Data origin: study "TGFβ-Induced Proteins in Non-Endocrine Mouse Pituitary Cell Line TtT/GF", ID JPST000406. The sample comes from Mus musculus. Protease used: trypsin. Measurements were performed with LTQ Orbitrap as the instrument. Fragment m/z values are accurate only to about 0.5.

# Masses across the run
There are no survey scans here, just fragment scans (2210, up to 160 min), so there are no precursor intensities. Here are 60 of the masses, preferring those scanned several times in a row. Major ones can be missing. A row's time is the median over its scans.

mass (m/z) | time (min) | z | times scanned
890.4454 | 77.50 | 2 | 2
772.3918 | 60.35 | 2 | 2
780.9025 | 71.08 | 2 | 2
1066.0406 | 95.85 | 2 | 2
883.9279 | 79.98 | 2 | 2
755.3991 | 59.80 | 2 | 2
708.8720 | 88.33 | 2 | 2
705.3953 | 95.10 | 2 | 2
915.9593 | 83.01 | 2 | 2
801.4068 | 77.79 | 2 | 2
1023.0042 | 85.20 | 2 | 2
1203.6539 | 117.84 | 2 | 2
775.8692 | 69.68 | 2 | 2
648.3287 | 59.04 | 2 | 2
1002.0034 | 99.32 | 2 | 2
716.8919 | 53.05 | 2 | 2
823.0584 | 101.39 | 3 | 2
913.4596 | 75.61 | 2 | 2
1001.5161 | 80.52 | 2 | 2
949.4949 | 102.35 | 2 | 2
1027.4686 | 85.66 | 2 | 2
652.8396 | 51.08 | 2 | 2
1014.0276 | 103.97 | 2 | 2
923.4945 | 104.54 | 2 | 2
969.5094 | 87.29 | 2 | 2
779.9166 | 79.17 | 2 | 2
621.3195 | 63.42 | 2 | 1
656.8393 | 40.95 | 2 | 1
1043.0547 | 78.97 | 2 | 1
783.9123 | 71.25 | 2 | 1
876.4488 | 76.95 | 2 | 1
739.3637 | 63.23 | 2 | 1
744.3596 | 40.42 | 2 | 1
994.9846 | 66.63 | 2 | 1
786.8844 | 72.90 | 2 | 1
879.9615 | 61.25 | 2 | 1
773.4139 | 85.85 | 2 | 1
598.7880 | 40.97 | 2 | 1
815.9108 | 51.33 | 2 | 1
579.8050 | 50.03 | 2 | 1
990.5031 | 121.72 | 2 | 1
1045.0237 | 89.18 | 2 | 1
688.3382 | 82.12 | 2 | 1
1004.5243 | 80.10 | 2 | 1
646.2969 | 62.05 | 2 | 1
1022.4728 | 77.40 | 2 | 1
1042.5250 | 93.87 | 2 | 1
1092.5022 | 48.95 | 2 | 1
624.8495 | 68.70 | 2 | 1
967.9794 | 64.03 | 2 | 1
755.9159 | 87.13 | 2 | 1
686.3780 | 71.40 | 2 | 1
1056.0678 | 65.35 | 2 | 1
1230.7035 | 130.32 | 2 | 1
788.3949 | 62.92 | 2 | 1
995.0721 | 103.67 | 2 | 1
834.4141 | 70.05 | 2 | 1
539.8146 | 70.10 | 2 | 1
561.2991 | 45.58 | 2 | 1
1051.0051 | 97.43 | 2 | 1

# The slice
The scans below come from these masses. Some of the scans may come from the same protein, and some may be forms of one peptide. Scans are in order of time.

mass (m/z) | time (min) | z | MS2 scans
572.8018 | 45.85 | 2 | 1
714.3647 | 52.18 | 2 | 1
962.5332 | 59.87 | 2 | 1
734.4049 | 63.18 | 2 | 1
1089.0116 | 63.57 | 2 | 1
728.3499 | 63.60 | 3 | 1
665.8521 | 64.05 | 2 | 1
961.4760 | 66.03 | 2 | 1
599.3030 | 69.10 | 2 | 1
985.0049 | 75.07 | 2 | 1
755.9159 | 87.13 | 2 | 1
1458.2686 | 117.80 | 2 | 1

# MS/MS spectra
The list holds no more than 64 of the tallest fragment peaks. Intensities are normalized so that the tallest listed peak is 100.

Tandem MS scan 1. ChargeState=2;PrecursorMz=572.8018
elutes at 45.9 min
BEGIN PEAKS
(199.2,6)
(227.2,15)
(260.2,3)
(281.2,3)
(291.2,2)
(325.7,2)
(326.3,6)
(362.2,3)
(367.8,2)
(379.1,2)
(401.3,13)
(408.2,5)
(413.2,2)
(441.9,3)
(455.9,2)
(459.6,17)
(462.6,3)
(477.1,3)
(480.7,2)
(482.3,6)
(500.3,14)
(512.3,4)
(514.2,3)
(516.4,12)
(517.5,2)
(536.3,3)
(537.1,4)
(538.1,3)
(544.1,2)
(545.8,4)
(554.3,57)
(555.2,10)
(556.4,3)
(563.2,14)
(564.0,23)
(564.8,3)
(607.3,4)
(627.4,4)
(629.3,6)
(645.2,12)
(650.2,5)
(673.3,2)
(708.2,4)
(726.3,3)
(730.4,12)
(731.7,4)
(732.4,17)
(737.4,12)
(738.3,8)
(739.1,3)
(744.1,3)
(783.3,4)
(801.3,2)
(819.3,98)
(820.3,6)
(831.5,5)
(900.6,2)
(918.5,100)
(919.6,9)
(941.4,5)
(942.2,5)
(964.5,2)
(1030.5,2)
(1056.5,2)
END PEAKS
Call: LLVSSEDYGR[+6.0201] (high, 99%)
Protein: Spectrin alpha chain, non-erythrocytic 1 (Sptan1, P16546)
Peaks accounted for: 199.2 a2, 227.2 b2, 326.3 b3, 401.3 y3, 413.2 b4, 459.6 y8²⁺, 482.3 b5-H2O, 500.3 b5, 516.4 y4 or y9²⁺, 564.0 precursor-H2O²⁺, 627.4 y5-H2O, 629.3 b6, 645.2 y5, 726.3 b7-H2O, 732.4 y6, 801.3 y7-H2O, 819.3 y7, 820.3 y7 13C, 918.5 y8, 919.6 y8 13C, 964.5 b9

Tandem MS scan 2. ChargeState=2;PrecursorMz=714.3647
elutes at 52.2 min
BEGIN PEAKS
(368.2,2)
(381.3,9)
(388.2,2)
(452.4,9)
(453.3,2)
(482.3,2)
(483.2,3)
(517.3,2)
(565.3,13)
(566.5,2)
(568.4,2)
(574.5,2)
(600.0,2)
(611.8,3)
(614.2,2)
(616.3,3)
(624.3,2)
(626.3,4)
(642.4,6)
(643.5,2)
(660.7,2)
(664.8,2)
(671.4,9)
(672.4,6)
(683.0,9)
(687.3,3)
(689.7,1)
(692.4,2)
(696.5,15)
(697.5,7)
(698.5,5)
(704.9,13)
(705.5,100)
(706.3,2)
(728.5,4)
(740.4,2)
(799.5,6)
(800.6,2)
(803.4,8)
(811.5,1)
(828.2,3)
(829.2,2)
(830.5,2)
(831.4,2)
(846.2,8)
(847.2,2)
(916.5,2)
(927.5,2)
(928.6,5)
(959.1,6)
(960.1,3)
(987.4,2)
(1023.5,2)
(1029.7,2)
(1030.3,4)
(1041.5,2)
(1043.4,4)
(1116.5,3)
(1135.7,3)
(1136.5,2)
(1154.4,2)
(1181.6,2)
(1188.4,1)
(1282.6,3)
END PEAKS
Call: QQQDEAYLASLR[+6.0201] (high, 99%)
Protein: FAS-associated factor 2 (Faf2, Q3TDN2)
Peaks accounted for: 368.2 b3-NH3, 381.3 y3, 452.4 y4, 453.3 y4 13C, 483.2 b4-NH3, 565.3 y5, 705.5 precursor-H2O²⁺, 728.5 y6, 799.5 y7, 800.6 y7 13C, 928.6 y8, 1116.5 b10-H2O, 1282.6 y11-NH3

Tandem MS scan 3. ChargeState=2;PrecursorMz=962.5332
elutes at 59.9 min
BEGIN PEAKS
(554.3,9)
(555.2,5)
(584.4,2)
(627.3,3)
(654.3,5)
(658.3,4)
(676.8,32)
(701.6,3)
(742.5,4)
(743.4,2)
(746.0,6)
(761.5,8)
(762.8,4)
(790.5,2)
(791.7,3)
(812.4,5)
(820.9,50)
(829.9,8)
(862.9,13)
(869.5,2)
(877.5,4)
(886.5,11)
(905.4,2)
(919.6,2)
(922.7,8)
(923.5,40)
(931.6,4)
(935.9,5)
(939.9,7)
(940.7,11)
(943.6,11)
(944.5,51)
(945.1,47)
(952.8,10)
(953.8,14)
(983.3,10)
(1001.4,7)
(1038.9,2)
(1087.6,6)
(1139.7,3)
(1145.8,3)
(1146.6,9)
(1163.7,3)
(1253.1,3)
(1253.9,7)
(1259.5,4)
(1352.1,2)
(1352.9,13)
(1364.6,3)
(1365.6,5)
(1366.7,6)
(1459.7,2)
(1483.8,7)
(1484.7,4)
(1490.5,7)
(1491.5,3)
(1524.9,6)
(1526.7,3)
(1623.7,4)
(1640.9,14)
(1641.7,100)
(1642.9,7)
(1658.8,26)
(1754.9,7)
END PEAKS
Call: QATVGDVNTDR[+6.0201]PGLLDLK[+6.0201] (high, 99%)
Protein: Acyl-CoA-binding protein (Dbi, P31786)
Peaks accounted for: 554.3 b6-H2O, 654.3 b7-NH3, 676.8 y12²⁺, 761.5 y7, 820.9 b16-H2O²⁺, 829.9 b16²⁺, 862.9 y16²⁺, 869.5 b9-NH3, 886.5 b9, 923.5 y8, 953.8 precursor-H2O²⁺, 983.3 b10-H2O, 1001.4 b10, 1139.7 y10, 1146.6 b11-NH3, 1163.7 b11, 1253.9 y11, 1352.9 y12, 1524.9 y14, 1526.7 b15-NH3, 1640.9 b16-H2O, 1641.7 b16-NH3, 1642.9 b16-NH3 13C, 1658.8 b16, 1754.9 b17-NH3

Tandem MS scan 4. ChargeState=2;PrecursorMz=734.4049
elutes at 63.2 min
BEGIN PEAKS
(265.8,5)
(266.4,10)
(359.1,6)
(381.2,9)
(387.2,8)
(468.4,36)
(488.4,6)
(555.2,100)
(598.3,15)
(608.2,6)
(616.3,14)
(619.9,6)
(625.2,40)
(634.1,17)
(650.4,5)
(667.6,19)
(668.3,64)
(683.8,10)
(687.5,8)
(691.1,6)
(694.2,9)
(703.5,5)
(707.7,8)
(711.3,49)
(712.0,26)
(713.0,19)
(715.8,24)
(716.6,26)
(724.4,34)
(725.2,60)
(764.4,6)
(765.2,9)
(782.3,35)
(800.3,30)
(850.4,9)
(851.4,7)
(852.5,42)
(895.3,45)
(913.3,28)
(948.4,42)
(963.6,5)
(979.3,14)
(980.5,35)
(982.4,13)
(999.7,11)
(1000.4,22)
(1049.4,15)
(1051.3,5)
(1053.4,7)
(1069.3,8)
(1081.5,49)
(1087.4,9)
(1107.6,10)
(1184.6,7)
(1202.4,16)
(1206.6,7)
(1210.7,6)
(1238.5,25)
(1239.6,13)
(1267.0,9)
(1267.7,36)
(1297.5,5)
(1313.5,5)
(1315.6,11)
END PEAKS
Call: SLGETQLALSSDLK[+6.0201] (high, 99%)
Protein: Cytoskeleton-associated protein 4 (Ckap4, Q8BMK4)
Peaks accounted for: 359.1 a4, 381.2 y3, 387.2 b4, 468.4 y4, 555.2 y5, 598.3 b6-H2O, 616.3 b6, 634.1 y12²⁺, 650.4 y6-H2O, 668.3 y6, 691.1 y13²⁺, 711.3 b7-H2O, 725.2 precursor-H2O²⁺, 782.3 b8-H2O, 800.3 b8, 852.5 y8, 895.3 b9-H2O, 913.3 b9, 963.6 y9-NH3, 980.5 y9, 982.4 b10-H2O, 1000.4 b10, 1069.3 b11-H2O, 1081.5 y10, 1087.4 b11, 1184.6 b12-H2O, 1202.4 b12, 1210.7 y11, 1267.7 y12, 1297.5 b13-H2O, 1315.6 b13

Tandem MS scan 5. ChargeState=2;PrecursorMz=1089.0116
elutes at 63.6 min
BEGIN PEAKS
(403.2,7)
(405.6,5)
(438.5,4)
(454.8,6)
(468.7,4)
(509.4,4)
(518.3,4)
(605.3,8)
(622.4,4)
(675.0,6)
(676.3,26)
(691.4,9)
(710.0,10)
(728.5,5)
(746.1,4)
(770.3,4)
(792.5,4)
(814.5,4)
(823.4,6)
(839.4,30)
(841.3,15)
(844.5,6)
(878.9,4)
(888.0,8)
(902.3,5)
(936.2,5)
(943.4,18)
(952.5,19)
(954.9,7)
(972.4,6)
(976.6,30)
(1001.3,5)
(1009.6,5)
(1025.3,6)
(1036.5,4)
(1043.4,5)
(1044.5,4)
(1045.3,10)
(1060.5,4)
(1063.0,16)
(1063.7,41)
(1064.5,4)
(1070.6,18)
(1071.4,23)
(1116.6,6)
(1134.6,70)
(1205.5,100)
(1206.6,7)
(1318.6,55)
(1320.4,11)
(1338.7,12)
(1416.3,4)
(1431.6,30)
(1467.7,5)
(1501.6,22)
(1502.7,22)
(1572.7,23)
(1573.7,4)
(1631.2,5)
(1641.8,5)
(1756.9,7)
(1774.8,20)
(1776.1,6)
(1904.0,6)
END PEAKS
Call: SADESGQALLAASHYASDEVR (high, 99%)
Protein: Spectrin alpha chain, non-erythrocytic 1 (Sptan1, P16546)
Peaks accounted for: 518.3 y4, 605.3 y5, 676.3 y6, 746.1 b8, 839.4 y7, 841.3 b9-H2O, 844.5 y16²⁺, 943.4 y18-H2O²⁺ or b19-H2O²⁺, 952.5 y18²⁺ or b19²⁺, 972.4 b10, 976.6 y8, 1025.3 b11-H2O, 1043.4 b11, 1044.5 b11 13C, 1045.3 y20²⁺ or y9-H2O, 1063.7 y9, 1064.5 y9 13C, 1116.6 y10-H2O, 1134.6 y10, 1205.5 y11, 1206.6 y11 13C, 1318.6 y12, 1320.4 b14-H2O, 1338.7 b14, 1431.6 y13, 1501.6 b15, 1572.7 b16, 1573.7 b16 13C, 1641.8 b17-H2O, 1774.8 y17 or b18

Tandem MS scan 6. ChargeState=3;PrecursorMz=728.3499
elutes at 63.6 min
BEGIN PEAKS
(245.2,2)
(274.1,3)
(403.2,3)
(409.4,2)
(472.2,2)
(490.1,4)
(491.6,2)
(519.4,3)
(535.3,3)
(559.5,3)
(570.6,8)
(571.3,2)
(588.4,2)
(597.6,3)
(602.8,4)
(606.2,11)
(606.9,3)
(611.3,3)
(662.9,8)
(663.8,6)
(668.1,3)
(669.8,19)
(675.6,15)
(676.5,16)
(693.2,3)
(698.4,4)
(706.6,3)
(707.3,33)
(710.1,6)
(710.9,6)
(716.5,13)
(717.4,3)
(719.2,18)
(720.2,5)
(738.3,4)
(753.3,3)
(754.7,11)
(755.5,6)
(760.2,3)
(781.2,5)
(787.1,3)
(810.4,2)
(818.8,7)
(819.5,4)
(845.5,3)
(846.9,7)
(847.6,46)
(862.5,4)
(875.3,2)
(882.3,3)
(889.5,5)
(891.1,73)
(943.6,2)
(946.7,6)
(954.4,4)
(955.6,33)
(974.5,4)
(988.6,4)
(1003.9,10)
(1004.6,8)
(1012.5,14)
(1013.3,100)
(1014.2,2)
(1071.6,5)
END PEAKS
Relative to scan 5, the neutral mass is about 6.02 Da heavier. Shifted by that mass, divided by the ion's charge: scan 5's y5 to 611.3, y7 to 845.5, y16²⁺ to 847.6.
Call: SADESGQALLAASHYASDEVR[+6.0201] (high, 99%)
Protein: Spectrin alpha chain, non-erythrocytic 1 (Sptan1, P16546)
Peaks accounted for: 274.1 b3, 403.2 b4, 409.4 y3, 472.2 b5-H2O, 490.1 b5, 570.6 y10²⁺, 606.2 y11²⁺, 611.3 y5, 662.9 y12²⁺, 669.8 b14²⁺, 719.2 y13²⁺, 754.7 y14²⁺, 845.5 y7, 847.6 y16²⁺, 891.1 y17²⁺, 955.6 y18²⁺, 1003.9 y19-H2O²⁺, 1013.3 y19²⁺

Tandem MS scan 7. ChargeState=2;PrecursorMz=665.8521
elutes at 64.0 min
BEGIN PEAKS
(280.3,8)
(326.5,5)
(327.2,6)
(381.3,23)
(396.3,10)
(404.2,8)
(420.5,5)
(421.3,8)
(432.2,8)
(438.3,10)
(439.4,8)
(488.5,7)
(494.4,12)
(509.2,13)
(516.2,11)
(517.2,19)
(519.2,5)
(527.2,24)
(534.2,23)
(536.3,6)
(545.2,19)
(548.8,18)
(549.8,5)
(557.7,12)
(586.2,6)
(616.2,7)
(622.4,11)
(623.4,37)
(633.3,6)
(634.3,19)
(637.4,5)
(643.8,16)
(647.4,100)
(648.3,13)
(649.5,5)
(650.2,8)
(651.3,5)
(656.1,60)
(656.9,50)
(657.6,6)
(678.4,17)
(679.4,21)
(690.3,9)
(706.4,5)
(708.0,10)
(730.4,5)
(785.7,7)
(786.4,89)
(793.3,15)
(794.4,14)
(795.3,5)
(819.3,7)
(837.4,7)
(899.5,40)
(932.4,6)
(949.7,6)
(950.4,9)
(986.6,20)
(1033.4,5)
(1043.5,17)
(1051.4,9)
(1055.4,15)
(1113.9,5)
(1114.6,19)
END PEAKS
Call: TDAGSLYELTVR[+6.0201] (high, 99%)
Protein: F-box only protein 2 (Fbxo2, Q80UW2)
Peaks accounted for: 280.3 y2, 327.2 b4-H2O, 381.3 y3, 404.2 a5, 432.2 b5, 494.4 y4, 527.2 b6-H2O, 545.2 b6, 557.7 y10²⁺, 623.4 y5, 690.3 b7-H2O, 786.4 y6, 819.3 b8-H2O, 837.4 b8, 899.5 y7, 932.4 b9-H2O, 950.4 b9, 986.6 y8, 1033.4 b10-H2O, 1043.5 y9, 1051.4 b10, 1114.6 y10

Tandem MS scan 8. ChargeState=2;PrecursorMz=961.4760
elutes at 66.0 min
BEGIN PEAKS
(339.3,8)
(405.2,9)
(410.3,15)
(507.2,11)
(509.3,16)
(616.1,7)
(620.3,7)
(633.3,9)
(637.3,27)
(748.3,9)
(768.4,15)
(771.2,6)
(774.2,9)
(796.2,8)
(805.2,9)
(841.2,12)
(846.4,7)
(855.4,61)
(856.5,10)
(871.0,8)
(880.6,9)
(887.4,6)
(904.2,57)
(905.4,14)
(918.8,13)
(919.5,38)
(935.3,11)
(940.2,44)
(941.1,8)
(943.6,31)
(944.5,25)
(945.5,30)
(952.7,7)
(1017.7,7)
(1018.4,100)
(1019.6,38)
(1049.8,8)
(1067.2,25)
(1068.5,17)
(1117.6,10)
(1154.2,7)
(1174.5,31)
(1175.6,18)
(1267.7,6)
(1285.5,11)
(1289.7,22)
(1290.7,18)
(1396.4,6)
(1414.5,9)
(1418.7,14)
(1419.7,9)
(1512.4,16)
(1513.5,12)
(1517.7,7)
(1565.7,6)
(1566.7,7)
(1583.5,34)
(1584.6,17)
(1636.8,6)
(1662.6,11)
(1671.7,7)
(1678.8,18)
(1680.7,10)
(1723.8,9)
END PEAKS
Call: LQYVEDGVYSMQVASAR[+6.0201] (high, 99%)
Protein: Cytoskeleton-associated protein 4 (Ckap4, Q8BMK4)
Peaks accounted for: 339.3 y3, 405.2 b3, 410.3 y4, 509.3 y5, 616.1 b5-NH3, 620.3 y6-NH3, 633.3 b5, 637.3 y6, 748.3 b6, 768.4 y7, 805.2 b7, 841.2 y15²⁺, 855.4 y8, 856.5 y8 13C, 887.4 b8-NH3, 904.2 b8, 1018.4 y9, 1019.6 y9 13C, 1067.2 b9, 1117.6 y10, 1174.5 y11, 1175.6 y11 13C, 1267.7 b11-H2O, 1285.5 b11, 1289.7 y12, 1290.7 y12 13C, 1396.4 b12-NH3, 1418.7 y13, 1419.7 y13 13C, 1512.4 b13, 1513.5 b13 13C, 1517.7 y14, 1565.7 b14-H2O, 1566.7 b14-NH3, 1583.5 b14, 1584.6 b14 13C, 1680.7 y15, 1723.8 b16-H2O

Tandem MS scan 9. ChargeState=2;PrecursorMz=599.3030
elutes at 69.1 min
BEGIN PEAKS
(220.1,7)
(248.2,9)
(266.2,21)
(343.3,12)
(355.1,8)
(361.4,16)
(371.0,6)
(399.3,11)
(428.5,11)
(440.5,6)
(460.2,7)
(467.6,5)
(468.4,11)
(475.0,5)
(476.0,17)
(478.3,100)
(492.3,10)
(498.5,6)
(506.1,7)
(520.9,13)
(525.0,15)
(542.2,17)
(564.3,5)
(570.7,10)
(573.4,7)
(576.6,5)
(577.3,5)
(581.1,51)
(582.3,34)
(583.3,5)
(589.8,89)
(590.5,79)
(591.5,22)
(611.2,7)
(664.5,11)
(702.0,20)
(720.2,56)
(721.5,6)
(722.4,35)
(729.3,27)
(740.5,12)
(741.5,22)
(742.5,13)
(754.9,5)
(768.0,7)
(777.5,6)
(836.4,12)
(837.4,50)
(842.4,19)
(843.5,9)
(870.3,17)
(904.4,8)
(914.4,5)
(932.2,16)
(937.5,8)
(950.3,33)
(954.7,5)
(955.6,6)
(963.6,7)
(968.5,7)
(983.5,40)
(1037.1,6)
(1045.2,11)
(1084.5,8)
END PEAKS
Call: C[+57.0215]SLDMIPDLK[+6.0201] (high, 99%)
Protein: Myoferlin (Myof, Q69ZN7)
Peaks accounted for: 220.1 a2, 248.2 b2 or y2-H2O, 266.2 y2, 343.3 b3-H2O, 460.2 y4-H2O, 476.0 b4 or y8²⁺, 478.3 y4, 573.4 y5-H2O, 589.8 precursor-H2O²⁺, 720.2 b6, 722.4 y6, 837.4 y7, 904.4 a8, 914.4 b8-H2O, 932.2 b8, 950.3 y8, 1045.2 b9

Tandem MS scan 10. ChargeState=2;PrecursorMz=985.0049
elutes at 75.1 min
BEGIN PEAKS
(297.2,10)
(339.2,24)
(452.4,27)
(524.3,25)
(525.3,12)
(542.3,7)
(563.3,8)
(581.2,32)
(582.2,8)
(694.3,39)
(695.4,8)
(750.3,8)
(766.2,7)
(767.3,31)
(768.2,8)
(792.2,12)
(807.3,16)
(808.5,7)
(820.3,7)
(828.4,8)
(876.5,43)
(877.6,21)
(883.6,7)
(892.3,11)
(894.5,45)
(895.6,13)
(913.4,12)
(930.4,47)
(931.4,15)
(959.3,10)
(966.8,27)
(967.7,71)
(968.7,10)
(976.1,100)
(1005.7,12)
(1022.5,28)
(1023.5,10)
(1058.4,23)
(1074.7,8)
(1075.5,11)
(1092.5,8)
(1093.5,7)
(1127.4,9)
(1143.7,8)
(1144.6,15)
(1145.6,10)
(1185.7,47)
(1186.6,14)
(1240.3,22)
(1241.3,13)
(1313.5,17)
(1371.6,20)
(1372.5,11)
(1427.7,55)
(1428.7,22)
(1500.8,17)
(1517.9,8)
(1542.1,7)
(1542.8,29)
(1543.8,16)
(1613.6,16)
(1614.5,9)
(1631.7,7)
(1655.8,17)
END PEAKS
Call: QGQIDNQYQSLLELGEK[+6.0201] (high, 99%)
Protein: a variant or close relative of Spectrin alpha chain, non-erythrocytic 1 (Sptan1, P16546)
Peaks accounted for: 297.2 b3-NH3, 339.2 y3, 452.4 y4, 524.3 b5-H2O, 542.3 b5, 563.3 y5-H2O, 581.2 y5, 582.2 y5 13C, 694.3 y6, 695.4 y6 13C, 766.2 b7-H2O, 767.3 b7-NH3, 768.2 b7-NH3 13C, 807.3 y7, 808.5 y7 13C, 828.4 y14²⁺, 883.6 y15-H2O²⁺, 892.3 y15²⁺, 894.5 y8, 895.6 y8 13C, 930.4 b8-NH3, 931.4 b8-NH3 13C, 976.1 precursor-H2O²⁺, 1022.5 y9, 1023.5 y9 13C, 1058.4 b9-NH3, 1075.5 b9, 1185.7 y10, 1186.6 y10 13C, 1313.5 y11, 1371.6 b12-NH3, 1372.5 b12-NH3 13C, 1427.7 y12, 1428.7 y12 13C, 1500.8 b13-NH3, 1517.9 b13, 1542.8 y13, 1543.8 y13 13C, 1613.6 b14-NH3, 1614.5 b14-NH3 13C, 1655.8 y14

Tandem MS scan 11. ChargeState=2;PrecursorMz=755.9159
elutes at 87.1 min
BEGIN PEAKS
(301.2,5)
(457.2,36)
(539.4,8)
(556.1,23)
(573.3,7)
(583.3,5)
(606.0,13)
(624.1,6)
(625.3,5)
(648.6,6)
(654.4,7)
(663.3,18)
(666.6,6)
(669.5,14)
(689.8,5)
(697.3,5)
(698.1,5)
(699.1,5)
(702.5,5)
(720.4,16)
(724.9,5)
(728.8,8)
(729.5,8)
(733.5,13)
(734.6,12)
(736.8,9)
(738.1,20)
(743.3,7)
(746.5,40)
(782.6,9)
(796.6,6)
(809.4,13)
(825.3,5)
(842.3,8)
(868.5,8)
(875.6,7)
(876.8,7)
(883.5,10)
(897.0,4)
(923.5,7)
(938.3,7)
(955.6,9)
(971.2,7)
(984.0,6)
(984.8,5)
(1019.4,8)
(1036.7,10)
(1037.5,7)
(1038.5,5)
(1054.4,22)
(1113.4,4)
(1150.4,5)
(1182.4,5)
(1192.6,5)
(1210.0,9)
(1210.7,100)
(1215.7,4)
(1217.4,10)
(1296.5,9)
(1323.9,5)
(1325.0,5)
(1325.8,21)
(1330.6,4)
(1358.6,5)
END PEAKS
Call: NADPETTLLVYLR[+6.0201] (high, 99%)
Protein: Xanthine dehydrogenase/oxidase (Xdh, Q00519)
Peaks accounted for: 301.2 b3, 457.2 y3, 539.4 y4-NH3, 556.1 y4, 606.0 y10²⁺, 663.3 y11²⁺, 669.5 y5, 746.5 precursor-H2O²⁺, 782.6 y6, 825.3 b8-NH3, 842.3 b8, 883.5 y7, 938.3 b9-NH3, 955.6 b9, 1054.4 b10, 1192.6 y10-H2O, 1210.7 y10, 1217.4 b11, 1325.8 y11, 1330.6 b12

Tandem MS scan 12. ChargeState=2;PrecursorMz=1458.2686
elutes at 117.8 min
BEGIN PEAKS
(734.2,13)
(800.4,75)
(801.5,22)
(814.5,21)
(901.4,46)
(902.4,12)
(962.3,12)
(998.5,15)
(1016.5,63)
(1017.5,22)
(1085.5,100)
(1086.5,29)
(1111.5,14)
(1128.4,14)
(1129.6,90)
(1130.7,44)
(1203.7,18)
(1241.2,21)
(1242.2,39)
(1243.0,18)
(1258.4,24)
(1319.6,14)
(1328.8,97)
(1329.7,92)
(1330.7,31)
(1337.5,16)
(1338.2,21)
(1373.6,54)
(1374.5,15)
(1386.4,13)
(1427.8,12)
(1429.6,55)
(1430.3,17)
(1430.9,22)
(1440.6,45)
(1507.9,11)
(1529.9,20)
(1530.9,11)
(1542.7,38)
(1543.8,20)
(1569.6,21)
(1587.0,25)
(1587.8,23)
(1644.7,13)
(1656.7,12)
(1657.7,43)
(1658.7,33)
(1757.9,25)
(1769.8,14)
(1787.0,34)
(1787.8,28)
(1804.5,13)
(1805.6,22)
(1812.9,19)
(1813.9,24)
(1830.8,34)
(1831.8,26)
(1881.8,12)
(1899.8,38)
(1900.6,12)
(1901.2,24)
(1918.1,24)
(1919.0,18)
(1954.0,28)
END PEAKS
Call: LGAPISSGLSDLFDLTSGVGTLSGSYVAPK[+6.0201] (fairly high, 90%)
Protein: AP-1 complex subunit beta-1 (Ap1b1, O35643)
Peaks accounted for: 998.5 b11, 1085.5 y11, 1086.5 y11 13C, 1111.5 b12, 1258.4 b13, 1337.5 y27²⁺, 1373.6 b14, 1374.5 b14 13C, 1429.6 y15, 1542.7 y16, 1543.8 y16 13C, 1569.6 b16-H2O, 1656.7 b17-H2O, 1657.7 y17, 1658.7 y17 13C, 1830.8 b19, 1831.8 b19 13C

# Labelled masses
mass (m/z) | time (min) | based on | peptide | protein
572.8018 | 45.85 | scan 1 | LLVSSEDYGR[+6.0201] | Sptan1
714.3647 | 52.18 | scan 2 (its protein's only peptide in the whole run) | QQQDEAYLASLR[+6.0201] | Faf2 (rests on one peptide)
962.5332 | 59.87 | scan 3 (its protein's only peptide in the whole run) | QATVGDVNTDR[+6.0201]PGLLDLK[+6.0201] | Dbi (rests on one peptide)
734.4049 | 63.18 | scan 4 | SLGETQLALSSDLK[+6.0201] | Ckap4
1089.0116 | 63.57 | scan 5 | SADESGQALLAASHYASDEVR | Sptan1
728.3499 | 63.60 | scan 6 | SADESGQALLAASHYASDEVR[+6.0201] | Sptan1
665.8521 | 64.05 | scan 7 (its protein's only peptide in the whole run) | TDAGSLYELTVR[+6.0201] | Fbxo2 (rests on one peptide)
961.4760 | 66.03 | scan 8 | LQYVEDGVYSMQVASAR[+6.0201] | Ckap4
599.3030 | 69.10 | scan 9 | C[+57.0215]SLDMIPDLK[+6.0201] | Myof
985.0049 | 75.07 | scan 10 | QGQIDNQYQSLLELGEK[+6.0201] | a variant or close relative of Sptan1
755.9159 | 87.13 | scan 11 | NADPETTLLVYLR[+6.0201] | Xdh
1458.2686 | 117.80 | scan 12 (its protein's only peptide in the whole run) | LGAPISSGLSDLFDLTSGVGTLSGSYVAPK[+6.0201] | Ap1b1 (rests on one peptide)

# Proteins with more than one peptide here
- Scans 1, 5, 6 and 10: 3 peptides of Spectrin alpha chain, non-erythrocytic 1 (Sptan1, P16546) or of its close relatives.
- Scans 4 and 8: 2 peptides of Cytoskeleton-associated protein 4 (Ckap4, Q8BMK4). These scans cover residues 393-409 and 450-463 of its 575 residues.